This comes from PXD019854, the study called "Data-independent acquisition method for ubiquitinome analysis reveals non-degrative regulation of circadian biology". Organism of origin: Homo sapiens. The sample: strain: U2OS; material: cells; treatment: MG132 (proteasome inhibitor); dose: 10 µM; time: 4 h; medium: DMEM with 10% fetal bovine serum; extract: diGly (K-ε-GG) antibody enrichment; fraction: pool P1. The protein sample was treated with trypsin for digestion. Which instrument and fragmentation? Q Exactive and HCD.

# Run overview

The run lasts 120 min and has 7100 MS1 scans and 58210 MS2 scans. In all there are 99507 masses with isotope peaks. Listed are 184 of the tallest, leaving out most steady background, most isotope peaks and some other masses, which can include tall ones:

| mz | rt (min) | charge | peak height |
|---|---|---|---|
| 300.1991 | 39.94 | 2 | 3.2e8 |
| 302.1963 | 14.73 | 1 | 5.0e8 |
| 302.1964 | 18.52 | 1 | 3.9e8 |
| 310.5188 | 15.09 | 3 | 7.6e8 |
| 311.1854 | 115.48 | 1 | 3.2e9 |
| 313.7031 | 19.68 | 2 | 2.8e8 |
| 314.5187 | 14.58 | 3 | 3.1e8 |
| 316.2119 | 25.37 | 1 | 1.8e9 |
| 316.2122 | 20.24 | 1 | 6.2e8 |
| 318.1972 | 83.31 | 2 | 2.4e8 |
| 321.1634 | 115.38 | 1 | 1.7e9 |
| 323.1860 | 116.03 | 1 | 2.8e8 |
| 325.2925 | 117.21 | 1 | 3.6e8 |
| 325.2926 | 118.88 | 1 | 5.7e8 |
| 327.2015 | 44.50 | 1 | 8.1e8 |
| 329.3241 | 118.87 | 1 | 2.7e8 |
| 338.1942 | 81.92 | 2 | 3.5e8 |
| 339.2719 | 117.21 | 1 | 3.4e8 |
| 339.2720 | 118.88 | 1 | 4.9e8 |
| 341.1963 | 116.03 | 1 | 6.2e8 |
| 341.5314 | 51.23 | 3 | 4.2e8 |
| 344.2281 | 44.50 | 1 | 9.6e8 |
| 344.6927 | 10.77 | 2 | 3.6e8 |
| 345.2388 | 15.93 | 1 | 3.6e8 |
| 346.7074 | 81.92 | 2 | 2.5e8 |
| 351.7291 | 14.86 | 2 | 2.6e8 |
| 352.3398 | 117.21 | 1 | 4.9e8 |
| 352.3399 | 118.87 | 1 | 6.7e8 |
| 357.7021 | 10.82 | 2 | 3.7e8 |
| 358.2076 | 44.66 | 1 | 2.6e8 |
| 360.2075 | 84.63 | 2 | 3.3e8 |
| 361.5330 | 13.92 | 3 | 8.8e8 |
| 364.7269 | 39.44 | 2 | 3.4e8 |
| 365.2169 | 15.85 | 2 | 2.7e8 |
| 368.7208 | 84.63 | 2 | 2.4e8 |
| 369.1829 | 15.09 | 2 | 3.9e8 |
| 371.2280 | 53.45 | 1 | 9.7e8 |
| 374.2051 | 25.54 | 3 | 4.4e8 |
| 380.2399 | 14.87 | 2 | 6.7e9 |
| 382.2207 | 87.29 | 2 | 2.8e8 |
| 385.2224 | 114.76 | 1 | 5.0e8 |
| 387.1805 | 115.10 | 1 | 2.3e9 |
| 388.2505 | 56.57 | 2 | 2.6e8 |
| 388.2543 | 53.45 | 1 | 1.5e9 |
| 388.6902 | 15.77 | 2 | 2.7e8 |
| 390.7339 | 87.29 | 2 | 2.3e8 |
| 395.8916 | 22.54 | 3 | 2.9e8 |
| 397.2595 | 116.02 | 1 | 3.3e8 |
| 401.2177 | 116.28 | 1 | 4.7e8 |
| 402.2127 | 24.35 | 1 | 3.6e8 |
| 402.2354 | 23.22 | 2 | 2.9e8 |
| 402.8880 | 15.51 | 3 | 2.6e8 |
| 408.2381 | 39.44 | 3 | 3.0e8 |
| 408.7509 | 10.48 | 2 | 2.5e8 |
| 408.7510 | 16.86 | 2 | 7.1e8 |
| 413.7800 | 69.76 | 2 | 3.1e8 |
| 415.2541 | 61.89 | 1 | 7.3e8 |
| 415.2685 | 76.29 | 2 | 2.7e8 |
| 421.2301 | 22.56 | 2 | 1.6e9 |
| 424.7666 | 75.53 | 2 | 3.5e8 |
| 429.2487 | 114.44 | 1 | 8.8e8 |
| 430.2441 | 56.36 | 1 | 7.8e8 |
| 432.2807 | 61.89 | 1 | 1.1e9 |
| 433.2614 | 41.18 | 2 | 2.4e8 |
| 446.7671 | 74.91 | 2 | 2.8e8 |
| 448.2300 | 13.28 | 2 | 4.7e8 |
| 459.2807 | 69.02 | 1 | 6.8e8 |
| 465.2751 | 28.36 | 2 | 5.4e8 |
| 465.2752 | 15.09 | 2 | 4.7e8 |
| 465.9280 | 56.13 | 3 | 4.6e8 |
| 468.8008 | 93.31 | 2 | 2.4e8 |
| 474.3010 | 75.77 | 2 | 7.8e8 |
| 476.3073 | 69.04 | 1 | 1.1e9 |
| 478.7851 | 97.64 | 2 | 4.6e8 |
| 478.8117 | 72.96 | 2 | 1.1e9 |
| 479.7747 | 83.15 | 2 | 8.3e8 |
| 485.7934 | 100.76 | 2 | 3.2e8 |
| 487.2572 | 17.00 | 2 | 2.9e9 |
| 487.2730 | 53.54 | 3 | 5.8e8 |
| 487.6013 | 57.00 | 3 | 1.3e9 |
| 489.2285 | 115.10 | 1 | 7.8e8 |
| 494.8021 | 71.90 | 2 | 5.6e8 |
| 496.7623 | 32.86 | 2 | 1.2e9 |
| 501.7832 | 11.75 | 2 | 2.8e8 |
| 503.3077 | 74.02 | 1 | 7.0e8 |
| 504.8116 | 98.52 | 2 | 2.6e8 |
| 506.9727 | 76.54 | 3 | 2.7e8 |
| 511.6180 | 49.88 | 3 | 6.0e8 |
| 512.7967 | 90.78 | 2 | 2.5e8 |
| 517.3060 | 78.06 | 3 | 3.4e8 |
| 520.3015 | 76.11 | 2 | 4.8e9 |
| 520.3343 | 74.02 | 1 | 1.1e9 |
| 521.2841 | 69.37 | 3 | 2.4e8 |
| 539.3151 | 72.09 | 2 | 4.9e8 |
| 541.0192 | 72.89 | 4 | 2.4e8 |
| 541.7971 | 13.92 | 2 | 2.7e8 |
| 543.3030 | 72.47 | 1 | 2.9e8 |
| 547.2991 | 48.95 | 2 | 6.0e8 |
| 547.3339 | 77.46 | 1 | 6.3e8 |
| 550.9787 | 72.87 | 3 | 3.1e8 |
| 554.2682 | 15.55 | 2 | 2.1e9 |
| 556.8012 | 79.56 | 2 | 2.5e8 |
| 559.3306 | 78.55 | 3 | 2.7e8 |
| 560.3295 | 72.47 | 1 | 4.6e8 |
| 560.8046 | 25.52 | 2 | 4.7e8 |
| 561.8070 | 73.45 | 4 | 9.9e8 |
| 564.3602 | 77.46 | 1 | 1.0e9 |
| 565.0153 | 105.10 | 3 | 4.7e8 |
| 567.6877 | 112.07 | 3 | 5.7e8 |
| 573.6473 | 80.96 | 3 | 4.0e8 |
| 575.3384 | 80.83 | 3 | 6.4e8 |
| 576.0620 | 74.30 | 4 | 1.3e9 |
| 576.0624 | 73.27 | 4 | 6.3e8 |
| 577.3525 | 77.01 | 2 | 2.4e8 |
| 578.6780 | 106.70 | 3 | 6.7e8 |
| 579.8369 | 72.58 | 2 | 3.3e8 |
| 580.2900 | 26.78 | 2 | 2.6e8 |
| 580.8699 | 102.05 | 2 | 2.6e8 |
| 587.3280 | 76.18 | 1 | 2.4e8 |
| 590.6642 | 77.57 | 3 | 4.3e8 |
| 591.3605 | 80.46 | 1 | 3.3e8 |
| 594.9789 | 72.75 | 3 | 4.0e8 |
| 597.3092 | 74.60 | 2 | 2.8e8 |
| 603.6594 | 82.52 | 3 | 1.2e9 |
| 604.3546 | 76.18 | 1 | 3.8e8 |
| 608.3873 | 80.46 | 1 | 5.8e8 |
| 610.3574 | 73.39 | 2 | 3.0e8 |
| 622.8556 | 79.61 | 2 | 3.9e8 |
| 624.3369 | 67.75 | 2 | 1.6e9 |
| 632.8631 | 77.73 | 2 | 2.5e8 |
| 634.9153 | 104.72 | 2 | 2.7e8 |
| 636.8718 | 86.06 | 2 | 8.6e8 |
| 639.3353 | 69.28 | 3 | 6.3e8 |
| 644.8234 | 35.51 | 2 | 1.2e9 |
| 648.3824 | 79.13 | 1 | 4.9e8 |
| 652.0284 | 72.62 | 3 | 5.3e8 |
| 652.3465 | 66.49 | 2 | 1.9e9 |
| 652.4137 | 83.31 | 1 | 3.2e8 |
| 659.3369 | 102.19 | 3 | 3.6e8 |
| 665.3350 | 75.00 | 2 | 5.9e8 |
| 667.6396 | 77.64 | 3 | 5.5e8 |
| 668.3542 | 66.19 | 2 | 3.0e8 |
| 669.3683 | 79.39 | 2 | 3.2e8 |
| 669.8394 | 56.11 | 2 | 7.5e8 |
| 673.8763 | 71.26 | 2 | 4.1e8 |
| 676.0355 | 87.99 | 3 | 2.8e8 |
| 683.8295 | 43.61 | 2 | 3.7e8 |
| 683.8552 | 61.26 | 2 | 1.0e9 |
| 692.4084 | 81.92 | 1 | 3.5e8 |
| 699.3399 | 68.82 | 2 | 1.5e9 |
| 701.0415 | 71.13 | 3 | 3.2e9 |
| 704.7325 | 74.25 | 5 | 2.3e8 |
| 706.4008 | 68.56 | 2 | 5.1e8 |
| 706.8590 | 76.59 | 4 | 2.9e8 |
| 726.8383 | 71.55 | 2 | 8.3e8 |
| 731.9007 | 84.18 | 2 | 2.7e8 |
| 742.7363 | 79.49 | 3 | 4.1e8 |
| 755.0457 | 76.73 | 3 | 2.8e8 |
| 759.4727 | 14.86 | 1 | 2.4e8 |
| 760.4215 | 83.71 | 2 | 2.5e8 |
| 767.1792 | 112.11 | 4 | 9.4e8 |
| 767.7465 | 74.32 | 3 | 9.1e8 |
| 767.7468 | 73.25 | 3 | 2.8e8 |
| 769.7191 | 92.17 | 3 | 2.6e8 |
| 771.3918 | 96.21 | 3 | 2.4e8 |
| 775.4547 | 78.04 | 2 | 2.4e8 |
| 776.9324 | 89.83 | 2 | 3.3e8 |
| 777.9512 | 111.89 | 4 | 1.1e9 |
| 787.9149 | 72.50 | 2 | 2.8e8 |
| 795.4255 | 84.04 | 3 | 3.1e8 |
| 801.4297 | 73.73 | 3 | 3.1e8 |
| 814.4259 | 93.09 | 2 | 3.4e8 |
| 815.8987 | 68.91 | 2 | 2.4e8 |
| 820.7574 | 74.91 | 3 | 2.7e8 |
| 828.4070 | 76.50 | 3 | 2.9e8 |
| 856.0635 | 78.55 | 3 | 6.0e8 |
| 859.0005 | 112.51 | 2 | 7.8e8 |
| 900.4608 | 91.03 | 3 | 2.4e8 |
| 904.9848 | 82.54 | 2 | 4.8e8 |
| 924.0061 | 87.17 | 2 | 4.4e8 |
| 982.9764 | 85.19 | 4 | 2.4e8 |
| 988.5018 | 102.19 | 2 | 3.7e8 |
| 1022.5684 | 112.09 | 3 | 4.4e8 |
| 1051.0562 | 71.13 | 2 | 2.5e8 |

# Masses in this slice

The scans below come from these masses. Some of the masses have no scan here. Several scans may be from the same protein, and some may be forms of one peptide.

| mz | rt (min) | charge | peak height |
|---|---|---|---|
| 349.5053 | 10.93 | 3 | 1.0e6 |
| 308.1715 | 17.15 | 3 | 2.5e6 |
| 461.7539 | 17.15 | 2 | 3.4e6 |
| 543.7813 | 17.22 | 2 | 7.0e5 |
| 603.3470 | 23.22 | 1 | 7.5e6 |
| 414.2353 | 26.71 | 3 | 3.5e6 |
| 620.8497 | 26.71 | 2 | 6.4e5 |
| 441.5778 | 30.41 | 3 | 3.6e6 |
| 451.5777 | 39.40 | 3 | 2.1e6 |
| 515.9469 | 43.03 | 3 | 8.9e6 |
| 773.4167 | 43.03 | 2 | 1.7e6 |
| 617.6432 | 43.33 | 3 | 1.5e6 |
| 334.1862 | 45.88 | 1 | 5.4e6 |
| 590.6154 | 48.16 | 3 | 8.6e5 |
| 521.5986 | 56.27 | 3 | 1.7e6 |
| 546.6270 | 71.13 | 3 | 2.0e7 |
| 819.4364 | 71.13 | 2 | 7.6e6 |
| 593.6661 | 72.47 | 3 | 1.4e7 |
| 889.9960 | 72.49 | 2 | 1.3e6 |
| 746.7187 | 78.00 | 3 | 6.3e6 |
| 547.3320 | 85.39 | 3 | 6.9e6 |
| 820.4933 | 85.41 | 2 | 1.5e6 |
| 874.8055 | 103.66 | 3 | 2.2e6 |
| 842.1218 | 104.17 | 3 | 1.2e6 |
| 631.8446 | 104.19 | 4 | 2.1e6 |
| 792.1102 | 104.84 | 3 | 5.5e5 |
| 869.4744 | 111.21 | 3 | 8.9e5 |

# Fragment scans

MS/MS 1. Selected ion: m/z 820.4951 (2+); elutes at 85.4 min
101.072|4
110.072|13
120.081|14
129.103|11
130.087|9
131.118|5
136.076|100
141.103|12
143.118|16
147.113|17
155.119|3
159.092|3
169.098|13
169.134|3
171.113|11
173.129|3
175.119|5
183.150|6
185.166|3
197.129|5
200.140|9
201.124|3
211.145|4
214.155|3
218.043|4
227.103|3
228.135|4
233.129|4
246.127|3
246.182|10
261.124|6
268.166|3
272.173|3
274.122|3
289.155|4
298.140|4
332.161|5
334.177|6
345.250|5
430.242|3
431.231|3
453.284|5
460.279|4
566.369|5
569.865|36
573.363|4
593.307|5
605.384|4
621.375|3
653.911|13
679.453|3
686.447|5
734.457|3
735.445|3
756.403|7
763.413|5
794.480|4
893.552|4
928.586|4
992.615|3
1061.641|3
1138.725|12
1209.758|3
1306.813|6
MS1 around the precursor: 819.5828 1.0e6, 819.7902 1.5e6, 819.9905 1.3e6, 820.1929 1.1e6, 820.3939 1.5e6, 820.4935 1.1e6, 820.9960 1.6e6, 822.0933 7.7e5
Peptide candidates: {"GLYPAPLK[GG]IIDVVK": "firm"}
From: Trifunctional enzyme subunit alpha, mitochondrial (HADHA, P40939)
Annotated peaks: y1-H2O+ 129.103; y1-NH3+ 130.087; immonium Y 136.076; internal PA-CO 141.103; a2+ 143.118; y1+ 147.113; internal PA 169.098; b2+ 171.113; internal PL-CO 183.150; internal PL 211.145; internal YP-CO 233.129; y2+ 246.182; internal YP 261.124; internal YPA 332.161; b3+ 334.177; y3+ 345.250; b4+ 431.231; internal PLK[GG] 453.284; y4+ 460.279; internal PLK[GG]I 566.369; y9++ 569.865; y5+ 573.363; y10++ 605.384; internal PAPLK[GG] 621.375; y11++ 653.911; internal PLK[GG]II 679.453; y6+ 686.447; internal PAPLK[GG]I 734.457; y12++ 735.445; internal PLK[GG]IID 794.480; y7+ 928.586; y9+ 1138.725; y10+ 1209.758; y11+ 1306.813

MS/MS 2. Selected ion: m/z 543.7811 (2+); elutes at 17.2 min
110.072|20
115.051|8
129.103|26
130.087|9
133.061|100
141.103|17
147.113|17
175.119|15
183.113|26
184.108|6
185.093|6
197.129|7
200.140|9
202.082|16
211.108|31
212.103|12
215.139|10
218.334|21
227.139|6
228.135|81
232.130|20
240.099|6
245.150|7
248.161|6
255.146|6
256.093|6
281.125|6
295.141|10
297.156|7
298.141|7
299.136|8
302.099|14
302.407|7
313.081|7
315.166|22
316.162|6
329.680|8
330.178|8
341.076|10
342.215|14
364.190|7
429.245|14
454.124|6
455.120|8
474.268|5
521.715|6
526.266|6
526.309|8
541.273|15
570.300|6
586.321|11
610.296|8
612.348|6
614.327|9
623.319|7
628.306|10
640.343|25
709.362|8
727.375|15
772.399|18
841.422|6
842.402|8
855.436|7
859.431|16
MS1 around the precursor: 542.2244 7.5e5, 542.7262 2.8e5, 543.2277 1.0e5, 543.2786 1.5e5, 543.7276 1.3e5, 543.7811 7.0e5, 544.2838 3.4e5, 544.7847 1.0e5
Peptide candidates: {"INSPNSK[GG]VN": "firm"}
From: Trifunctional enzyme subunit alpha, mitochondrial (HADHA, P40939)
Annotated peaks: y1-H2O+ 115.051; y1+ 133.061; a2+ 200.140; b2-NH3+ 211.108; b2+ 228.135; y2+ 232.130; internal NSP-H2O 281.125; b3-H2O+ 297.156; b3-NH3+ 298.141; internal NSP 299.136; b3+ 315.166; internal SK[GG]V 429.245; y3+ 474.268; b5+ 526.266; internal PNSK[GG] 541.273; internal PNSK[GG]V 640.343; y6+ 772.399; y7-H2O+ 841.422; y7-NH3+ 842.402; b7+ 855.436; y7+ 859.431

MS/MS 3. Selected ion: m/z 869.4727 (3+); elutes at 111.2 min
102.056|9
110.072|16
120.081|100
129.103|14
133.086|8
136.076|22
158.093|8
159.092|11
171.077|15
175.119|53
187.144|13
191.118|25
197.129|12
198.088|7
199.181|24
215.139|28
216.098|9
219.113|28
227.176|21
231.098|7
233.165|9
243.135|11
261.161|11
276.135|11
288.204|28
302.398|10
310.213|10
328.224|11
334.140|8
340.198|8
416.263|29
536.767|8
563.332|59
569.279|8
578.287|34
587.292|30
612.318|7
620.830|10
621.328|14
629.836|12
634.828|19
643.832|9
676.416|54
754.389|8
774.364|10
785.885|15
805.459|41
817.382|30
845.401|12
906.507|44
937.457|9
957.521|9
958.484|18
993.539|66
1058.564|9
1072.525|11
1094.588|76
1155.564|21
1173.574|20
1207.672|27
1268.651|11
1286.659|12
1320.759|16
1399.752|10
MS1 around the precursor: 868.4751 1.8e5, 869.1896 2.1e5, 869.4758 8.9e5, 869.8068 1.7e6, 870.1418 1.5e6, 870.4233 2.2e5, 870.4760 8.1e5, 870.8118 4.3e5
Peptide candidates: {"FASTMVHALNTILLTSTELFQLR": "firm"}
From: Protein VAC14 homolog (VAC14, Q08AM6)
Annotated peaks: immonium E 102.056; immonium H 110.072; immonium F 120.081; y1-NH3+ 158.093; y1+ 175.119; internal TI-CO 187.144; a2+ 191.118; internal TI-H2O 197.129; internal NT-H2O 198.088; internal IL-CO 199.181; internal TI 215.139; internal NT 216.098; b2+ 219.113; internal IL 227.176; internal TE 231.098; internal LF-CO 233.165; internal EL 243.135; internal LF 261.161; internal FQ 276.135; y2+ 288.204; internal TIL-H2O 310.213; internal TIL 328.224; y3+ 416.263; b10++ 536.767; y4+ 563.332; b11-H2O++ 578.287; b11++ 587.292; b12-H2O++ 634.828; b12++ 643.832; y5+ 676.416; b7+ 774.364; y6+ 805.459; b8+ 845.401; y7+ 906.507; b9+ 958.484; y8+ 993.539; b10+ 1072.525; y9+ 1094.588; b11-H2O+ 1155.564; b11+ 1173.574; y10+ 1207.672; b12-H2O+ 1268.651; b12+ 1286.659; y11+ 1320.759; b13+ 1399.752

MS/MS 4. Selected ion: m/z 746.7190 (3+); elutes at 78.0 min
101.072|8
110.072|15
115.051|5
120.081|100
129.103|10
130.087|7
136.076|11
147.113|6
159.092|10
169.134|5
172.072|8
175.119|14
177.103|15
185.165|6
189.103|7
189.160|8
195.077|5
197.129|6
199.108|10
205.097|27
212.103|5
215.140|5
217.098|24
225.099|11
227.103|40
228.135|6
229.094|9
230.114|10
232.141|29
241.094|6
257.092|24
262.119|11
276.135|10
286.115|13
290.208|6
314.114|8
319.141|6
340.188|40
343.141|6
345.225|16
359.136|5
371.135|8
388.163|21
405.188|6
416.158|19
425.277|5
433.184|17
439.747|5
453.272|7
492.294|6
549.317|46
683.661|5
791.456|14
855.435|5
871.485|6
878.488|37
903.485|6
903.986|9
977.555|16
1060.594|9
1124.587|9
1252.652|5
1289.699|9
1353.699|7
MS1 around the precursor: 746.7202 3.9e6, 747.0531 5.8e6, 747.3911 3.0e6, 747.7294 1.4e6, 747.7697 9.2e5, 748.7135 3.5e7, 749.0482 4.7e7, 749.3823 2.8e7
Peptide candidates: {"FGGGNPELLTQM[Oxidation]VSK[GG]GFLGR": "firm"}
From: Trifunctional enzyme subunit alpha, mitochondrial (HADHA, P40939)
Annotated peaks: immonium Q 101.072; internal GG 115.051; immonium F 120.081; internal GN 172.072; y1+ 175.119; a2+ 177.103; internal LT-H2O 197.129; internal PE-CO 199.108; b2+ 205.097; internal NP 212.103; internal LT 215.140; internal PE 227.103; internal GGN 229.094; internal TQ 230.114; y2+ 232.141; b3+ 262.119; internal GGGN 286.115; b4+ 319.141; internal PEL 340.188; y3+ 345.225; a5+ 405.188; b5-NH3+ 416.158; b5+ 433.184; y7++ 439.747; internal PELL 453.272; y4+ 492.294; y5+ 549.317; y6+ 791.456; y15-CH4SO++ 871.485; y7+ 878.488; y15++ 903.485; y15++ isotope 903.986; y8+ 977.555; y9-CH4SO+ 1060.594; y9+ 1124.587; y10+ 1252.652; y11-CH4SO+ 1289.699; y11+ 1353.699

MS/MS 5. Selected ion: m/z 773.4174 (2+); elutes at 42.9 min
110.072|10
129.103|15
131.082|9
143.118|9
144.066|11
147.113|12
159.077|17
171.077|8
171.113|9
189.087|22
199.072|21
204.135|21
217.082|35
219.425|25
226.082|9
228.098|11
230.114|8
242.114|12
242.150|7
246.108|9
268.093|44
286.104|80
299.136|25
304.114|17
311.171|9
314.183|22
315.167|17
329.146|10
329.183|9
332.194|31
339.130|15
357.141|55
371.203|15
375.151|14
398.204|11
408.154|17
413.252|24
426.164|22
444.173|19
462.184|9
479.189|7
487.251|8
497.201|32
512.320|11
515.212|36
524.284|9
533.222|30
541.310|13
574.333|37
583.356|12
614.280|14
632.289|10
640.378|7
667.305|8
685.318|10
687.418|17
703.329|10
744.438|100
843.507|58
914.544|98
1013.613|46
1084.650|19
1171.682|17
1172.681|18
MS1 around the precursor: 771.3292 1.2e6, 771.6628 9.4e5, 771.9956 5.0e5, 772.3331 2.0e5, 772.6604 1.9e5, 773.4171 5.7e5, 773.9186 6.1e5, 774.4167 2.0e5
Peptide candidates: {"DTSASAVAVGLK[GG]QGK": "firm"}
From: Trifunctional enzyme subunit alpha, mitochondrial (HADHA, P40939)
Annotated peaks: y1-H2O+ 129.103; internal SA-CO 131.082; internal AV-CO 143.118; y1+ 147.113; internal SA 159.077; internal AV 171.113; a2+ 189.087; b2-H2O+ 199.072; y2+ 204.135; b2+ 217.082; internal SAS-H2O 228.098; internal ASA 230.114; internal AVA 242.150; internal SAS 246.108; b3-H2O+ 286.104; b3+ 304.114; y3-H2O+ 314.183; y3-NH3+ 315.167; internal ASAV 329.183; y3+ 332.194; b4-H2O+ 357.141; internal K[GG]Q 371.203; b4+ 375.151; internal GLK[GG] 413.252; b5-H2O+ 444.173; b5+ 462.184; internal VGLK[GG] 512.320; b6-H2O+ 515.212; b6+ 533.222; internal GLK[GG]Q 541.310; y4+ 574.333; b7-H2O+ 614.280; b7+ 632.289; b8-H2O+ 685.318; y5+ 687.418; b8+ 703.329; y6+ 744.438; y7+ 843.507; y8+ 914.544; y9+ 1013.613; y10+ 1084.650; y11+ 1171.682; y11+ isotope 1172.681

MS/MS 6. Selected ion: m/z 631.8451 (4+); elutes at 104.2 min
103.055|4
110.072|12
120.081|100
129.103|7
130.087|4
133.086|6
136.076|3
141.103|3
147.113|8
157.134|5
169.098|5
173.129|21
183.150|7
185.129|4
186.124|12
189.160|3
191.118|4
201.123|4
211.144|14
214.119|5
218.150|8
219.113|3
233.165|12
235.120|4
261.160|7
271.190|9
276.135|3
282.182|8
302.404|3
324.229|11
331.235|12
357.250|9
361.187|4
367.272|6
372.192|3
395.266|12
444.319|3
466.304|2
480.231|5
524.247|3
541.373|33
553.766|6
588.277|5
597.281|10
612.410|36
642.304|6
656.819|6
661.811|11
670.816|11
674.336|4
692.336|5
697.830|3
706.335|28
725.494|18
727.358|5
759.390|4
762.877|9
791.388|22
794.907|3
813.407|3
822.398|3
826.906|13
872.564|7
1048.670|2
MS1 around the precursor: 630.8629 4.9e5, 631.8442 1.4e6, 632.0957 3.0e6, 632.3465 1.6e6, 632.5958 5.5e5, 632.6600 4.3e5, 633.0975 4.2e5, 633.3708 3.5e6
Peptide candidates: {"GAPHM[Oxidation]QALHFSFALGAFLAPLLAK": "firm"}
From: Sodium-dependent glucose transporter 1 (MFSD4B, Q5TF39)
Annotated peaks: immonium H 110.072; immonium F 120.081; y1-H2O+ 129.103; y1-NH3+ 130.087; internal AP-CO 141.103; y1+ 147.113; internal AL-CO 157.134; internal AP 169.098; internal PL-CO 183.150; internal AL 185.129; internal FA-CO 191.118; y2-NH3+ 201.123; internal PL 211.144; y2+ 218.150; internal FA 219.113; internal FL-CO 233.165; internal PH 235.120; internal FL 261.160; y5++ 271.190; internal GAF 276.135; internal LAP 282.182; internal PLL 324.229; y3+ 331.235; internal LAPL 395.266; y4+ 444.319; b9++ 480.231; y5+ 541.373; b10++ 553.766; b11-H2O++ 588.277; b11++ 597.281; y6+ 612.410; b12-H2O++ 661.811; b12++ 670.816; b13++ 706.335; y7+ 725.494; b14++ 762.877; b15++ 791.388; b8+ 822.398; b16++ 826.906; y8+ 872.564

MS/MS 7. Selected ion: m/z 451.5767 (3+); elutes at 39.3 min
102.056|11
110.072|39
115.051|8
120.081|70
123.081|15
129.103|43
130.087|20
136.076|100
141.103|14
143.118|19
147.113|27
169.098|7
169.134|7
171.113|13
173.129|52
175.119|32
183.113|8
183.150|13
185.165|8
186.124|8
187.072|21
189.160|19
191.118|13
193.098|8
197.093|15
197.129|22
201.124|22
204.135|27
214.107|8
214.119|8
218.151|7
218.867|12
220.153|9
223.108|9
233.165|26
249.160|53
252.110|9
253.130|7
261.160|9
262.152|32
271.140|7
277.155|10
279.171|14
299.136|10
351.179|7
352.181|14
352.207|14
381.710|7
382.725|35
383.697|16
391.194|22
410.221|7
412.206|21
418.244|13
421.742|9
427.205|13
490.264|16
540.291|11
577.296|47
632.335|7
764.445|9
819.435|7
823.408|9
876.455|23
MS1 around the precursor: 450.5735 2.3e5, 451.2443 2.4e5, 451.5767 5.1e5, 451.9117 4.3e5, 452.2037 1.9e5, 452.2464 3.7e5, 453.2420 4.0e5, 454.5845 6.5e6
Peptide candidates: {"LYSLGK[GG]SVESR": "firm"}
From: Carboxypeptidase D (CPD, O75976)
Annotated peaks: immonium E 102.056; immonium Y 136.076; y1+ 175.119; a2+ 249.160; y2+ 262.152; b2+ 277.155; y3+ 391.194; y6++ 410.221; y4+ 490.264; y5+ 577.296; y6+ 819.435; y7+ 876.455

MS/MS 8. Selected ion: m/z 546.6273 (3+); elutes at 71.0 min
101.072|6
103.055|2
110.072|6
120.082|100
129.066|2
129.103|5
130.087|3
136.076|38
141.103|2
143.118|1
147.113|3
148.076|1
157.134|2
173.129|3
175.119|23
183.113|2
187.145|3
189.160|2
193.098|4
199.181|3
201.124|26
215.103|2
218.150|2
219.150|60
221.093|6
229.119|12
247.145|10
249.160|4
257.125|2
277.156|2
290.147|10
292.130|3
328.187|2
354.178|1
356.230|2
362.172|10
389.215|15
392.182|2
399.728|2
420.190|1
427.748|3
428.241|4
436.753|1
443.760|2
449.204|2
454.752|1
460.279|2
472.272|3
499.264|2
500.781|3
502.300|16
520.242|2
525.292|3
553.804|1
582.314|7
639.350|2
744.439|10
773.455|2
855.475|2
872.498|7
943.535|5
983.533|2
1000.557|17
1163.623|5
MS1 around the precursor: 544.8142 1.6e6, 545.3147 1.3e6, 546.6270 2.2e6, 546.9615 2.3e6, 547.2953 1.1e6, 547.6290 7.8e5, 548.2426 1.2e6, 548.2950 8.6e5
Peptide candidates: {"FVDLYGAQK[GG]IVDR": "firm"}
From: Trifunctional enzyme subunit alpha, mitochondrial (HADHA, P40939)
Annotated peaks: immonium Q 101.072; immonium F 120.082; internal GA 129.066; immonium Y 136.076; y1+ 175.119; internal YG-CO 193.098; internal DL-CO 201.124; internal VD 215.103; a2+ 219.150; internal YG 221.093; internal DL 229.119; b2+ 247.145; internal LY-CO 249.160; internal GAQ 257.125; internal LY 277.156; y2+ 290.147; internal YGA 292.130; internal VDL 328.187; internal K[GG]I 356.230; b3+ 362.172; y3+ 389.215; internal DLY 392.182; internal YGAQ 420.190; y6-H2O++ 427.748; y6-NH3++ 428.241; y6++ 436.753; internal DLYG 449.204; y7++ 472.272; internal GAQK[GG] 499.264; y8++ 500.781; y4+ 502.300; y9++ 582.314; y5+ 744.439; y6-NH3+ 855.475; y6+ 872.498; y7+ 943.535; y8-NH3+ 983.533; y8+ 1000.557; y9+ 1163.623

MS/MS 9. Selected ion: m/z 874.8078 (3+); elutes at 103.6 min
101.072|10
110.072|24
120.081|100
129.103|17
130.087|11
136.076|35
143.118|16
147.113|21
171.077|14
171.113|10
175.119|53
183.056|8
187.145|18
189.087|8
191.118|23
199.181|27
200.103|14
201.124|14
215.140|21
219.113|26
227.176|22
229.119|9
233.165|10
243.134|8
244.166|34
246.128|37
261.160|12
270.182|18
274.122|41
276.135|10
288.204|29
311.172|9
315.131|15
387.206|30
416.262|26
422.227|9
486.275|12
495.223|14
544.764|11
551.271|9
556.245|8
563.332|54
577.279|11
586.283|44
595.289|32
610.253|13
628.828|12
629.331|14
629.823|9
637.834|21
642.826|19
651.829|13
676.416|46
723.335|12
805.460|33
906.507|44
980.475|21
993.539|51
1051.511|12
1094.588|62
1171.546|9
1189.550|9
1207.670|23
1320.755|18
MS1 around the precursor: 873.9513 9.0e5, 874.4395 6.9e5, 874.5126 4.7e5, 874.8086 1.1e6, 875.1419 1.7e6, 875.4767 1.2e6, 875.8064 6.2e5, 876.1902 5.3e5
Against scan 3, the neutral mass is about 16.01 Da heavier. The peaks in common include scan 3's y4+, y5+, y6+, y7+, y8+, y9+, y10+ and y11+. Moved by the same mass, divided by the ion's charge: scan 3's b10++ to 544.764, b11++ to 595.289, b12++ to 651.829.
Peptide candidates: {"FASTM[Oxidation]VHALNTILLTSTELFQLR": "firm"}
From: Protein VAC14 homolog (VAC14, Q08AM6)
Annotated peaks: immonium Q 101.072; immonium H 110.072; immonium F 120.081; internal ST-H2O 171.077; y1+ 175.119; internal TI-CO 187.145; internal ST 189.087; a2+ 191.118; internal IL-CO 199.181; internal TI 215.140; b2+ 219.113; internal IL 227.176; internal LF-CO 233.165; internal EL 243.134; internal LF 261.160; internal FQ 276.135; y2+ 288.204; y3+ 416.262; b10++ 544.764; y4+ 563.332; b11-H2O++ 586.283; b11++ 595.289; b12-H2O++ 642.826; b12++ 651.829; y5+ 676.416; y6+ 805.460; y7+ 906.507; y8+ 993.539; y9+ 1094.588; y10+ 1207.670; y11+ 1320.755

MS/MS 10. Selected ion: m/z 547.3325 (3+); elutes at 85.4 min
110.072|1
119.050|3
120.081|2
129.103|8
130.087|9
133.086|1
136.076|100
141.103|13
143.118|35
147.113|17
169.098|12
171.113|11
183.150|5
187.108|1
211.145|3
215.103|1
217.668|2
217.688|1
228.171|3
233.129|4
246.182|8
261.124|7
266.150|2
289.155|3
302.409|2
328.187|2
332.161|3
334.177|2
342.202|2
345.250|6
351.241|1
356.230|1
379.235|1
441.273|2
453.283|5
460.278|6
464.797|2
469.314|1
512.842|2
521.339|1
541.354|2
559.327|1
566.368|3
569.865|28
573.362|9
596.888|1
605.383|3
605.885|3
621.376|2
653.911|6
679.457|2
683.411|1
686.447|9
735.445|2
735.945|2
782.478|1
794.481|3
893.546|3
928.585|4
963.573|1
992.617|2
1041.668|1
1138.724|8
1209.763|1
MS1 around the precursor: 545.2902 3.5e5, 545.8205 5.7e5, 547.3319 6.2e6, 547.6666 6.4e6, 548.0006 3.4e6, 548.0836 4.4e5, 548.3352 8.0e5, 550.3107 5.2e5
Same neutral mass as scan 1, in a different charge state and at about the same time. Shared peaks include scan 1's y6+, y7+, y9+, y9++, y10+, y10++, y11++ and y12++.
Peptide candidates: {"GLYPAPLK[GG]IIDVVK": "firm"}
From: Trifunctional enzyme subunit alpha, mitochondrial (HADHA, P40939)
Annotated peaks: y1-H2O+ 129.103; y1-NH3+ 130.087; immonium Y 136.076; internal PA-CO 141.103; a2+ 143.118; y1+ 147.113; internal PA 169.098; b2+ 171.113; internal PL-CO 183.150; internal DV-CO 187.108; internal PL 211.145; internal DV 215.103; y2-H2O+ 228.171; internal YP-CO 233.129; y2+ 246.182; internal YP 261.124; internal PAP 266.150; internal IDV 328.187; internal YPA 332.161; b3+ 334.177; internal IID 342.202; y3+ 345.250; internal LK[GG] 356.230; internal PAPL 379.235; internal IIDV 441.273; internal PLK[GG] 453.283; y4+ 460.278; y7++ 464.797; internal LK[GG]I 469.314; y8++ 521.339; internal PLK[GG]I 566.368; y9++ 569.865; y5+ 573.362; y10++ 605.383; y10++ isotope 605.885; internal PAPLK[GG] 621.376; y11++ 653.911; internal PLK[GG]II 679.457; y6+ 686.447; y12++ 735.445; y12++ isotope 735.945; internal PLK[GG]IID 794.481; y7+ 928.585; y8+ 1041.668; y9+ 1138.724; y10+ 1209.763

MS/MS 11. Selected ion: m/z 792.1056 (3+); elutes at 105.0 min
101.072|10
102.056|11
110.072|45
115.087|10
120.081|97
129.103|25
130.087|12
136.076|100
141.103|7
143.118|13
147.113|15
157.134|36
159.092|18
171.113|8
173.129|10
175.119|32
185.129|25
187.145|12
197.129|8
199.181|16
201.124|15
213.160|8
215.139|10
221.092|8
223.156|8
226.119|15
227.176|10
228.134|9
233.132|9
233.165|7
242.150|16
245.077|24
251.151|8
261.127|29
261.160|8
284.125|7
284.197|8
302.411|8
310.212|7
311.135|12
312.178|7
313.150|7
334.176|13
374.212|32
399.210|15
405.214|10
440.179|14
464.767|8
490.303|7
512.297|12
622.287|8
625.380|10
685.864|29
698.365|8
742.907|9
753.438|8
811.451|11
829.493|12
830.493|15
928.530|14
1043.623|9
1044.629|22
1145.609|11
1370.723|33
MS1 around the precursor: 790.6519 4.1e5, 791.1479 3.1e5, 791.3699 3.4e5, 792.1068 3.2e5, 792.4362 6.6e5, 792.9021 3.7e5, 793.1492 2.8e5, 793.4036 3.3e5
Peptide candidates: {"ALYGLLM[Oxidation]LLPQSSAFQLLSHR": "firm"}
From: Protein VAC14 homolog (VAC14, Q08AM6)
Annotated peaks: immonium Q 101.072; immonium H 110.072; immonium F 120.081; immonium Y 136.076; internal GL-CO 143.118; a2+ 157.134; internal GL 171.113; internal LS-CO 173.129; y1+ 175.119; b2+ 185.129; internal LL-CO 199.181; internal LS 201.124; internal YG 221.092; internal PQ 226.119; internal LL 227.176; internal LM[Oxidation]-CO 233.132; internal QL 242.150; internal LM[Oxidation] 261.127; internal GLL 284.197; y2+ 312.178; internal PQS 313.150; internal LYG 334.176; internal LLM[Oxidation] 374.212; y3+ 399.210; b4+ 405.214; y4+ 512.297; y5+ 625.380; y12++ 685.864; y6+ 753.438; y10+ 1145.609; y12+ 1370.723

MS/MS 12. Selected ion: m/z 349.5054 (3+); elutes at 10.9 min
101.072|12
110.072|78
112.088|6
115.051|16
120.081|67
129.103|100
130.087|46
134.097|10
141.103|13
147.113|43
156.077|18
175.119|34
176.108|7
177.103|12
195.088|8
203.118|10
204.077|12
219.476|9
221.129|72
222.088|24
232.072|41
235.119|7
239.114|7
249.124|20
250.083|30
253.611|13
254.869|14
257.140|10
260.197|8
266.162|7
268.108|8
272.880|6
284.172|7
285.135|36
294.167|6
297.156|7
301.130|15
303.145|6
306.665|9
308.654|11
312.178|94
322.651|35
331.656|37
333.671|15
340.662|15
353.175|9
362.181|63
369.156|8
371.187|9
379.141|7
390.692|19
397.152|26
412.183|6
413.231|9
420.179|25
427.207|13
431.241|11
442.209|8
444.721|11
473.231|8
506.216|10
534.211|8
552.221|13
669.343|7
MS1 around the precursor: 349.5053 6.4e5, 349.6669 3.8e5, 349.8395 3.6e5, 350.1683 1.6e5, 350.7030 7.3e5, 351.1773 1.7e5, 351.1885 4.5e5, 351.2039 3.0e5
Peptide candidates: {"TFEK[GG]DHR": "firm"}
From: Eukaryotic translation initiation factor 4E transporter (EIF4ENIF1, Q9NRA8)
Annotated peaks: immonium H 110.072; immonium R-NH3 112.088; immonium F 120.081; y1+ 175.119; a2+ 221.129; b2+ 249.124; y2-H2O+ 294.167; y2+ 312.178; y5-H2O++ 390.692; y3+ 427.207; y6++ 473.231; y4+ 669.343

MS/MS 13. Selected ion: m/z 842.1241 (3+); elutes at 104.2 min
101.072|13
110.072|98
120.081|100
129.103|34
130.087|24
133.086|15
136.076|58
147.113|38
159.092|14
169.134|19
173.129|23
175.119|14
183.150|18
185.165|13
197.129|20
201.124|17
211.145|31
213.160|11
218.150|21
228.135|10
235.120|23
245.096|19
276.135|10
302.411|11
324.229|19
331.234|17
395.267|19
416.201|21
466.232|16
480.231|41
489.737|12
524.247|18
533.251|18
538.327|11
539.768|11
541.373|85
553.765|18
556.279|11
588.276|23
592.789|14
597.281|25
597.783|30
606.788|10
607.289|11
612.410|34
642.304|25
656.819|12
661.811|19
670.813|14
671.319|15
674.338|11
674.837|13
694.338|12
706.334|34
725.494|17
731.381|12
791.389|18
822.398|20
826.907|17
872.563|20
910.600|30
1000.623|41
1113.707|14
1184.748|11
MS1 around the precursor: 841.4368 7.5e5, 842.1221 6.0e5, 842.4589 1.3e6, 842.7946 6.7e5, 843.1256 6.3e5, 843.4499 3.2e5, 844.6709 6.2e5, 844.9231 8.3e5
The same neutral mass as scan 6, in a different charge state and at about the same time. The peaks in common include scan 6's b16++, y1+, y2+, y3+, y5+, y6+, y7+ and y8+.
Peptide candidates: {"GAPHM[Oxidation]QALHFSFALGAFLAPLLAK": "firm"}
From: Sodium-dependent glucose transporter 1 (MFSD4B, Q5TF39)
Annotated peaks: a2+ 101.072; immonium H 110.072; immonium F 120.081; y1-H2O+ 129.103; y1-NH3+ 130.087; y1+ 147.113; internal PL-CO 183.150; y2-NH3+ 201.124; internal PL 211.145; y2+ 218.150; internal PH 235.120; internal GAF 276.135; internal PLL 324.229; y3+ 331.234; internal LAPL 395.267; b9++ 480.231; y5+ 541.373; b10++ 553.765; b11-H2O++ 588.276; b11++ 597.281; b11++ isotope 597.783; y6+ 612.410; b12-H2O++ 661.811; b12++ 670.813; b12++ isotope 671.319; internal PHM[Oxidation]QAL 694.338; b13++ 706.334; y7+ 725.494; b15++ 791.389; b8+ 822.398; b16++ 826.907; y8+ 872.563; y10+ 1000.623; y11+ 1113.707; y12+ 1184.748

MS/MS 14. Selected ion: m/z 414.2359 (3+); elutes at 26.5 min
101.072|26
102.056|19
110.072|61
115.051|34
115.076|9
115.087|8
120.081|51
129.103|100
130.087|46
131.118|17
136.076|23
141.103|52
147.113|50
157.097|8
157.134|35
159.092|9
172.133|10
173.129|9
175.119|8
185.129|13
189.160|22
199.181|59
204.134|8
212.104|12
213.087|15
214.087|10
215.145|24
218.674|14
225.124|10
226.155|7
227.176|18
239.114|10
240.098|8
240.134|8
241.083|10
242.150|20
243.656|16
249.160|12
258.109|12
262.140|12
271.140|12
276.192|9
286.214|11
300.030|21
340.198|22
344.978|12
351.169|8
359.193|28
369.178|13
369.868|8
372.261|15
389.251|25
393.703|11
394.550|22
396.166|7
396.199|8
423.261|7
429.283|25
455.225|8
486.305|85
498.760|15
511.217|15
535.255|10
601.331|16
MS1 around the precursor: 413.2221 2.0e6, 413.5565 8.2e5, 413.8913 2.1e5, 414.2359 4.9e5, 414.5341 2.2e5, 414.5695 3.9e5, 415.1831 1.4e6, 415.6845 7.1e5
Peptide candidates: {"ILQEGVDPK[GG]K": "firm"}
From: Trifunctional enzyme subunit alpha, mitochondrial (HADHA, P40939)
Annotated peaks: immonium Q 101.072; immonium E 102.056; y1-H2O+ 129.103; y1-NH3+ 130.087; y1+ 147.113; a2+ 199.181; b2+ 227.176; y3++ 243.656; internal GVDP 369.178; y2+ 389.251; internal DPK[GG] 455.225; y3+ 486.305; y8-H2O++ 498.760; y4+ 601.331

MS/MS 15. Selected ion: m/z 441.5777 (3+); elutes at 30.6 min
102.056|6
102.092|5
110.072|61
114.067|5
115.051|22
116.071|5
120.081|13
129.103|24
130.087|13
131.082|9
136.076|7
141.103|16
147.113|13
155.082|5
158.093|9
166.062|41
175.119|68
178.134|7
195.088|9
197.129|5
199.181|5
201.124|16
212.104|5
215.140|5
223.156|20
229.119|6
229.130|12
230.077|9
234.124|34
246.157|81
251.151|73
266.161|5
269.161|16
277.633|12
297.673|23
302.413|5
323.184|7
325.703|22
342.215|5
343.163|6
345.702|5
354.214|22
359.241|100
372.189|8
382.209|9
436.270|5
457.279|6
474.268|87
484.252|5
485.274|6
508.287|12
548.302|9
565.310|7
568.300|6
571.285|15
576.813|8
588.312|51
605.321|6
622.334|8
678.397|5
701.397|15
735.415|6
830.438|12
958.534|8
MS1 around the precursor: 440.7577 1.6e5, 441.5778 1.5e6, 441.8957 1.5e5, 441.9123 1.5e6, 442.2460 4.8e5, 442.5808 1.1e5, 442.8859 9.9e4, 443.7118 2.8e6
Peptide candidates: {"IHK[GG]ELNDLAR": "firm"}
From: Ubiquitin-conjugating enzyme E2 D2 (UBE2D2, P62837)
Annotated peaks: immonium E 102.056; immonium H 110.072; y1-NH3+ 158.093; y1+ 175.119; internal DL-CO 201.124; a2+ 223.156; internal DL 229.119; y2-NH3+ 229.130; internal ND 230.077; y2+ 246.157; b2+ 251.151; y3-NH3+ 342.215; internal LND 343.163; y3+ 359.241; internal K[GG]E 372.189; y4+ 474.268; internal K[GG]EL 485.274; y5-NH3+ 571.285; y5+ 588.312; y9++ 605.321; b4+ 622.334; y6+ 701.397; b5+ 735.415; y7+ 830.438

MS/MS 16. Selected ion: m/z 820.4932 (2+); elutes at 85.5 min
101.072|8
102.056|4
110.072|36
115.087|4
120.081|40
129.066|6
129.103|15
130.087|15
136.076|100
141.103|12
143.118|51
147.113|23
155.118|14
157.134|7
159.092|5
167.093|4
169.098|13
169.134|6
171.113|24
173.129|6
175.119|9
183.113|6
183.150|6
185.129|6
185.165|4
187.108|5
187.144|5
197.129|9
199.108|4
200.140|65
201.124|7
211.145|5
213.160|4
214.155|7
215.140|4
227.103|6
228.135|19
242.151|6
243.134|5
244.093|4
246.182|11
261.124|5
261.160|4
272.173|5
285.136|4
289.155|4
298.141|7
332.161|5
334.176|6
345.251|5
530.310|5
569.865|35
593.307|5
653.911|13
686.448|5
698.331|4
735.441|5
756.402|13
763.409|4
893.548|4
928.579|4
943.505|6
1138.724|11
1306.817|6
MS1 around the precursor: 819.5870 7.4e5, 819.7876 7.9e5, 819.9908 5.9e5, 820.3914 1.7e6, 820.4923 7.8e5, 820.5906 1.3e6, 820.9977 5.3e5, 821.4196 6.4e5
The same precursor as scan 1 and at about the same time. Recurring here: that scan's y3+, y6+, y7+, y9+, y9++, y11+, y11++ and y12++.
Peptide candidates: {"GLYPAPLK[GG]IIDVVK": "firm"}
From: Trifunctional enzyme subunit alpha, mitochondrial (HADHA, P40939)
Annotated peaks: y1-H2O+ 129.103; y1-NH3+ 130.087; immonium Y 136.076; internal PA-CO 141.103; a2+ 143.118; y1+ 147.113; internal PA 169.098; b2+ 171.113; internal PL-CO 183.150; internal PL 211.145; y2+ 246.182; internal YP 261.124; internal YPA 332.161; b3+ 334.176; y3+ 345.251; y9++ 569.865; y11++ 653.911; y6+ 686.448; y12++ 735.441; y7+ 928.579; y9+ 1138.724; y11+ 1306.817

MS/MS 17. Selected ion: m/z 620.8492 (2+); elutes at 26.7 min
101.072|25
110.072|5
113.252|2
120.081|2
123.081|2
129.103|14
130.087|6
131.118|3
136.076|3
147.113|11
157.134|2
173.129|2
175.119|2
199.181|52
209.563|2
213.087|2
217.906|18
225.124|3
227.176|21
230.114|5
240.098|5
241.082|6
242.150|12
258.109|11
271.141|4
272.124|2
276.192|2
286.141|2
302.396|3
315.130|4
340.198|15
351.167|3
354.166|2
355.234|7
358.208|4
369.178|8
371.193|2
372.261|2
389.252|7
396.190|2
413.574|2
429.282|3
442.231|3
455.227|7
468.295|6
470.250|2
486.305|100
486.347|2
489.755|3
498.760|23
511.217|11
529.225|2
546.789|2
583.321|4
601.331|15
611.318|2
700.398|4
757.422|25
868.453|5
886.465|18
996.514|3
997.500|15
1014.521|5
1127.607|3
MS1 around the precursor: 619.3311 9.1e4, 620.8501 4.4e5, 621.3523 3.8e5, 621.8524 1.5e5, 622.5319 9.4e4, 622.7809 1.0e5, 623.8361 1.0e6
The same neutral mass as scan 14, in a different charge state and at about the same time. Shared peaks include scan 14's b2+, y1+, y2+, y3+ and y4+.
Peptide candidates: {"ILQEGVDPK[GG]K": "firm"}
From: Trifunctional enzyme subunit alpha, mitochondrial (HADHA, P40939)
Annotated peaks: immonium Q 101.072; y1-H2O+ 129.103; y1-NH3+ 130.087; y1+ 147.113; a2+ 199.181; internal DP 213.087; b2+ 227.176; internal QE-CO 230.114; internal QE-H2O 240.098; internal LQ 242.150; internal QE 258.109; internal GVD 272.124; internal EGV 286.141; internal QEG 315.130; internal PK[GG] 340.198; b3+ 355.234; internal GVDP 369.178; internal LQE 371.193; y2+ 389.252; internal DPK[GG] 455.227; y3-H2O+ 468.295; y3+ 486.305; y8-H2O++ 498.760; y4-H2O+ 583.321; y4+ 601.331; y5+ 700.398; y6+ 757.422; y7-H2O+ 868.453; y7+ 886.465; y8-H2O+ 996.514; y8-NH3+ 997.500; y8+ 1014.521; y9+ 1127.607

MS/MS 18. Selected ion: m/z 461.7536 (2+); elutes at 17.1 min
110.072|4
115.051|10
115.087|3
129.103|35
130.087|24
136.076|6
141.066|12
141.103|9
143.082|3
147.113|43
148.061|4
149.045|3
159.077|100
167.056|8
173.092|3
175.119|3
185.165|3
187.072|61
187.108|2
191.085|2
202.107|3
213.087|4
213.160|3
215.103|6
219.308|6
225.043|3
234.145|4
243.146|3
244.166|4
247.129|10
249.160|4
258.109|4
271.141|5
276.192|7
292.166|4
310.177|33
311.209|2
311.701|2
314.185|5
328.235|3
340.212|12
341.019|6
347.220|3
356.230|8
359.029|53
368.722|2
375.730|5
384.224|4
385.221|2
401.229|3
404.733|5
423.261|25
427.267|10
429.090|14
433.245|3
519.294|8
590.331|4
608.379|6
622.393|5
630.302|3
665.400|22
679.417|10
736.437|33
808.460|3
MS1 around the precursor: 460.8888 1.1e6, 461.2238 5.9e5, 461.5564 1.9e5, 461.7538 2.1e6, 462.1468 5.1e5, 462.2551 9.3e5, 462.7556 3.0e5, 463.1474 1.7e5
Peptide candidates: {"DAAK[GG]LYK": "firm"}
From: RAD50-interacting protein 1 (RINT1, Q6NUQ1)
Annotated peaks: internal AA-CO 115.087; y1-H2O+ 129.103; y1-NH3+ 130.087; immonium Y 136.076; internal AA 143.082; y1+ 147.113; a2+ 159.077; b2+ 187.072; b3+ 258.109; y2-H2O+ 292.166; y2+ 310.177; internal AK[GG] 314.185; internal K[GG]L-CO 328.235; internal K[GG]L 356.230; y5++ 368.722; internal AAK[GG] 385.221; y3+ 423.261; internal AK[GG]L 427.267; internal K[GG]LY 519.294; internal AK[GG]LY 590.331; y4+ 665.400; y5+ 736.437

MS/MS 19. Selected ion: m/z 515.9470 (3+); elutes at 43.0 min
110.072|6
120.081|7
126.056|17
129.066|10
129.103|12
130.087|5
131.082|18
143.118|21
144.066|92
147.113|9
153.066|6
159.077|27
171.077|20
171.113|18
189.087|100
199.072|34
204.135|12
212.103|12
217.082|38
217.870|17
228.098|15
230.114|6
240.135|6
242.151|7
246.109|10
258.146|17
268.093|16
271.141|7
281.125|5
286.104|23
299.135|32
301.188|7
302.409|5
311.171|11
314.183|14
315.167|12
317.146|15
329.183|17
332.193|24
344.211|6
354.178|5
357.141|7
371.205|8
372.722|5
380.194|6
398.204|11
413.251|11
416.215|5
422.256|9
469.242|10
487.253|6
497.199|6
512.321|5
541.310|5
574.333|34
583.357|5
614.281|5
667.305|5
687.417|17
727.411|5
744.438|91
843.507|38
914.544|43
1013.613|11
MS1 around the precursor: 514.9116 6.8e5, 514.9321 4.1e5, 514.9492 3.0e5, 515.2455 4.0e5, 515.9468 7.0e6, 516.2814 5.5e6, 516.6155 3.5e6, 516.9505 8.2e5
The same neutral mass as scan 5, at another charge and at about the same time. Recurring here: scan 5's y2+, y3+, y4+, y5+, y6+, y7+, y8+ and y9+.
Peptide candidates: {"DTSASAVAVGLK[GG]QGK": "firm"}
From: Trifunctional enzyme subunit alpha, mitochondrial (HADHA, P40939)
Annotated peaks: y1-H2O+ 129.103; y1-NH3+ 130.087; internal SA-CO 131.082; internal AV-CO 143.118; y1+ 147.113; internal SA 159.077; internal AV 171.113; a2+ 189.087; b2-H2O+ 199.072; y2+ 204.135; internal ASA-H2O 212.103; b2+ 217.082; internal SAS-H2O 228.098; internal ASA 230.114; internal SAV-H2O 240.135; internal AVA 242.151; internal SAS 246.109; internal SAV 258.146; b3-H2O+ 286.104; y3-H2O+ 314.183; y3-NH3+ 315.167; internal SASA 317.146; internal ASAV 329.183; y3+ 332.193; y5++ 344.211; b4-H2O+ 357.141; internal K[GG]Q 371.205; y6++ 372.722; internal GLK[GG] 413.251; y7++ 422.256; internal VGLK[GG] 512.321; internal GLK[GG]Q 541.310; y4+ 574.333; b7-H2O+ 614.281; y5+ 687.417; y6-NH3+ 727.411; y6+ 744.438; y7+ 843.507; y8+ 914.544; y9+ 1013.613

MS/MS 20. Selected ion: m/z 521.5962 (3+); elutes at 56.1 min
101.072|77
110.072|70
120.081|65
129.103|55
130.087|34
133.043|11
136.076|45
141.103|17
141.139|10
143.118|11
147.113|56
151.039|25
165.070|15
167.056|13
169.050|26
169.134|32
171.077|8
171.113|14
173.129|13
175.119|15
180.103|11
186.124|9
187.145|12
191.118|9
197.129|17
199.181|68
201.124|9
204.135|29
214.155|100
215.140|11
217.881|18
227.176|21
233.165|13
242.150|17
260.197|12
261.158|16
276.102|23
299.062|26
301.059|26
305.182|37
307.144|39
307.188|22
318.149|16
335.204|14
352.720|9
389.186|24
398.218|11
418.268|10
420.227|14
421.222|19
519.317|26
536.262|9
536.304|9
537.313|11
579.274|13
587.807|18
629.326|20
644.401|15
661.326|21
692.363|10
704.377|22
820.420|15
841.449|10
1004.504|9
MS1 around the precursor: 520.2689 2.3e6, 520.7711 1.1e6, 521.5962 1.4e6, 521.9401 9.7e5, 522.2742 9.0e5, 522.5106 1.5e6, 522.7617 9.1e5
Peptide candidates: {"[Carbamidomethyl]-ALM[Oxidation]GLYHGQVLC[Carbamidomethyl]K": "tentative"}
From: Trifunctional enzyme subunit alpha, mitochondrial (HADHA, P40939), if the peptide is right
Annotated peaks: a1+ 101.072; immonium H 110.072; y1-H2O+ 129.103; y1-NH3+ 130.087; immonium C(cam) 133.043; immonium Y 136.076; y1+ 147.113; a2+ 214.155; b2+ 242.150; y2+ 307.144; internal LM[Oxidation]G 318.149; b3+ 389.186; y3+ 420.227; y7++ 421.222; y10++ 587.807; y11-CH4SO++ 629.326; y11++ 661.326; y6+ 704.377; y8+ 1004.504

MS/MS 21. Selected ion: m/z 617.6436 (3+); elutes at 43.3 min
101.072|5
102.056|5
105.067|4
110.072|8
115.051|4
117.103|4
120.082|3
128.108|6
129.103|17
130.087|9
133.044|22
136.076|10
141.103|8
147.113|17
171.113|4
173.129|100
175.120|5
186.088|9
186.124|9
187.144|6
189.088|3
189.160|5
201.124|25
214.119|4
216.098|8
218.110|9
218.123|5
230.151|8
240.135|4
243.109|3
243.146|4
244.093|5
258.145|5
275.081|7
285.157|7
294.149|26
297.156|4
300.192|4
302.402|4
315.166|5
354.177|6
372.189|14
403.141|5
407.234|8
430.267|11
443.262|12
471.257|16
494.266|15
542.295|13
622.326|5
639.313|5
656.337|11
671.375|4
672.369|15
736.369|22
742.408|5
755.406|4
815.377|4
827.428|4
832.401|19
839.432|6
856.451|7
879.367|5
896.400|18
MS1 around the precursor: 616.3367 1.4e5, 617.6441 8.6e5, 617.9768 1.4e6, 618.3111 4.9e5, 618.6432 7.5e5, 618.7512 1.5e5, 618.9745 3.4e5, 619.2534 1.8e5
Peptide candidates: {"SIK[GG]EVANVC[Carbamidomethyl]NQSLM[Oxidation]K": "firm"}
From: Protein VAC14 homolog (VAC14, Q08AM6)
Annotated peaks: immonium Q 101.072; immonium E 102.056; y1-H2O+ 129.103; y1-NH3+ 130.087; immonium C(cam) 133.044; y1+ 147.113; internal VA 171.113; a2+ 173.129; internal AN 186.088; internal NV-CO 186.124; b2+ 201.124; internal NV 214.119; internal QS 216.098; y2-CH4SO+ 230.151; internal NQ 243.109; internal C[Carbamidomethyl]N 275.081; internal VAN 285.157; y2+ 294.149; internal K[GG]E-H2O 354.177; internal K[GG]E 372.189; internal C[Carbamidomethyl]NQ 403.141; y3+ 407.234; y4-CH4SO+ 430.267; b3+ 443.262; internal K[GG]EV 471.257; y4+ 494.266; internal K[GG]EVA 542.295; y5+ 622.326; b5+ 671.375; y6-CH4SO+ 672.369; y6+ 736.369; b6+ 742.408; y7-CH4SO+ 832.401; b7-NH3+ 839.432; b7+ 856.451; y7-NH3+ 879.367; y7+ 896.400

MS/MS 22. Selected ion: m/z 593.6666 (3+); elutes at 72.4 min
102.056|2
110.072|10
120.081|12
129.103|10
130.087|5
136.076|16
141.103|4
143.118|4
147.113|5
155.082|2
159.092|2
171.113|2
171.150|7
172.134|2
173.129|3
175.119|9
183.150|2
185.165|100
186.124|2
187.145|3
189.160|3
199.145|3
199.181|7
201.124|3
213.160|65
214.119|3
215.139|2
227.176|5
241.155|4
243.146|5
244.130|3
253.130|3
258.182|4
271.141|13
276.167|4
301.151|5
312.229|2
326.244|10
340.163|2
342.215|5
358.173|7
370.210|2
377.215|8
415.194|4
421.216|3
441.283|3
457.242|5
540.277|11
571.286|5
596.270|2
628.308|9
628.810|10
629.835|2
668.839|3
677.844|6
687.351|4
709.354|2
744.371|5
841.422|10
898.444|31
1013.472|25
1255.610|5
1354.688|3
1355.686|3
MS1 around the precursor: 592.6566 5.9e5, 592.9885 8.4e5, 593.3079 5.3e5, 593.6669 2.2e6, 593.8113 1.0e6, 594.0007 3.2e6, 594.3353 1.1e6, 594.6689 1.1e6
Peptide candidates: {"VIIVVK[GG]DGPGFYTTR": "firm"}
From: Trifunctional enzyme subunit alpha, mitochondrial (HADHA, P40939)
Annotated peaks: immonium F 120.081; immonium Y 136.076; internal GP 155.082; internal VV-CO 171.150; y1+ 175.119; a2+ 185.165; internal VV 199.145; internal II-CO 199.181; b2+ 213.160; internal II 227.176; y2+ 276.167; internal IVV 312.229; b3+ 326.244; internal VK[GG] 342.215; internal K[GG]D 358.173; y3+ 377.215; internal K[GG]DG 415.194; y7++ 421.216; b7++ 441.283; internal VK[GG]D 457.242; y4+ 540.277; y10++ 628.308; y10++ isotope 628.810; y11-H2O++ 668.839; y11++ 677.844; y5+ 687.351; y6+ 744.371; y7+ 841.422; y8+ 898.444; y9+ 1013.472; y10+ 1255.610; y11+ 1354.688; y11+ isotope 1355.686

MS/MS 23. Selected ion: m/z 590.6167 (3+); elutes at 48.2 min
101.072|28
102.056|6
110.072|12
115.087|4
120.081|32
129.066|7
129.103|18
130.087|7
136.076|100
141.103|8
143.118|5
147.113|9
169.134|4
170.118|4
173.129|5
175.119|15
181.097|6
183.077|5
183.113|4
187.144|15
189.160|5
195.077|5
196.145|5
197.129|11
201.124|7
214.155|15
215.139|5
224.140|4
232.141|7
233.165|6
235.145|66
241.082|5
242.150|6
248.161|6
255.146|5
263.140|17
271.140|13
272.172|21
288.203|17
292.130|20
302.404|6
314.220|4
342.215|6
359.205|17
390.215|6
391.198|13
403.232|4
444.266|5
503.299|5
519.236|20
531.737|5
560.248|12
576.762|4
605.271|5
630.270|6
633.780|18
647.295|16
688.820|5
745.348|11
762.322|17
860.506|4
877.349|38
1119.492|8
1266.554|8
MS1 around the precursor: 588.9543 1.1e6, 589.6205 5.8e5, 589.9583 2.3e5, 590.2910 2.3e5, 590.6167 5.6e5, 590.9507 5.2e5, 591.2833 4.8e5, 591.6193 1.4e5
Peptide candidates: {"VYQIFK[GG]DDQC[Carbamidomethyl]SPR": "firm"}
From: Isoform 2 of Lung adenoma susceptibility protein 2 (LAS2, Q8IYD9-2)
Annotated peaks: immonium Q 101.072; immonium F 120.081; immonium Y 136.076; y1+ 175.119; internal QI-CO 214.155; a2+ 235.145; internal QI 242.150; y2-NH3+ 255.146; b2+ 263.140; y2+ 272.172; internal YQ 292.130; y3+ 359.205; internal FK[GG] 390.215; b3+ 391.198; internal IFK[GG] 503.299; y4+ 519.236; y8++ 560.248; y5-NH3+ 630.270; y9++ 633.780; y5+ 647.295; y11-H2O++ 745.348; y6+ 762.322; y7+ 877.349; y8+ 1119.492; y9+ 1266.554

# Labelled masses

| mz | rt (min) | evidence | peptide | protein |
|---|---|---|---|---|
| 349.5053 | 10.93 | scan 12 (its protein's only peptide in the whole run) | TFEK[GG]DHR | EIF4ENIF1 (rests on one peptide) |
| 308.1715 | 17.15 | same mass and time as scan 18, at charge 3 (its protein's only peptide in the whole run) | DAAK[GG]LYK | RINT1 (rests on one peptide) |
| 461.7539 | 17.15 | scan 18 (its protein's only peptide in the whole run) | DAAK[GG]LYK | RINT1 (rests on one peptide) |
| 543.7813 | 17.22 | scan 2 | INSPNSK[GG]VN | HADHA |
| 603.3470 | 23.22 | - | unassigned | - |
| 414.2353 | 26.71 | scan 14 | ILQEGVDPK[GG]K | HADHA |
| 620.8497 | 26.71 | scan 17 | ILQEGVDPK[GG]K | HADHA |
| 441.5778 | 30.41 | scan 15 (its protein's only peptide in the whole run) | IHK[GG]ELNDLAR | UBE2D2 (rests on one peptide) |
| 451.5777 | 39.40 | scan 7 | LYSLGK[GG]SVESR | CPD |
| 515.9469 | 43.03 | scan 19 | DTSASAVAVGLK[GG]QGK | HADHA |
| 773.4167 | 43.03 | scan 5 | DTSASAVAVGLK[GG]QGK | HADHA |
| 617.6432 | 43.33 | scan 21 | SIK[GG]EVANVC[Carbamidomethyl]NQSLM[Oxidation]K | VAC14 |
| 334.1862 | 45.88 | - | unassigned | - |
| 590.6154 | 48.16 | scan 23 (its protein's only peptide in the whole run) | VYQIFK[GG]DDQC[Carbamidomethyl]SPR | LAS2 (rests on one peptide) |
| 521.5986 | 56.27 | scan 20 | [Carbamidomethyl]-ALM[Oxidation]GLYHGQVLC[Carbamidomethyl]K (only a guess) | HADHA, if the peptide is right |
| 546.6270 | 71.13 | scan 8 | FVDLYGAQK[GG]IVDR | HADHA |
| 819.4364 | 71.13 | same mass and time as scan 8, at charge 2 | FVDLYGAQK[GG]IVDR | HADHA |
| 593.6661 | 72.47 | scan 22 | VIIVVK[GG]DGPGFYTTR | HADHA |
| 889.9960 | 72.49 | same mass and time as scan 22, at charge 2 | VIIVVK[GG]DGPGFYTTR | HADHA |
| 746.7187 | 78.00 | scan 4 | FGGGNPELLTQM[Oxidation]VSK[GG]GFLGR | HADHA |
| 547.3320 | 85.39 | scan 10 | GLYPAPLK[GG]IIDVVK | HADHA |
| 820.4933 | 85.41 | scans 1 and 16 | GLYPAPLK[GG]IIDVVK | HADHA |
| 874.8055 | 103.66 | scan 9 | FASTM[Oxidation]VHALNTILLTSTELFQLR | VAC14 |
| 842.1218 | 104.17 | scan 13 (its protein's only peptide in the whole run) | GAPHM[Oxidation]QALHFSFALGAFLAPLLAK | MFSD4B (rests on one peptide) |
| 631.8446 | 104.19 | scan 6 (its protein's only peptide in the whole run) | GAPHM[Oxidation]QALHFSFALGAFLAPLLAK | MFSD4B (rests on one peptide) |
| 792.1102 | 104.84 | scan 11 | ALYGLLM[Oxidation]LLPQSSAFQLLSHR | VAC14 |
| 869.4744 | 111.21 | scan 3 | FASTMVHALNTILLTSTELFQLR | VAC14 |

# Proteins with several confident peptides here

- Scans 1, 2, 4, 5, 8, 10, 14, 16, 17, 19 and 22: 7 peptides of Trifunctional enzyme subunit alpha, mitochondrial (HADHA, P40939). These scans cover residues 54-62, 296-309, 520-549, 561-570, 611-630 and 720-732 of its 763 residues. Scan 20 may belong here too.
- Scans 3, 9, 11 and 21: 3 peptides of Protein VAC14 homolog (VAC14, Q08AM6). These scans cover residues 316-330, 581-603 and 696-716 of its 782 residues.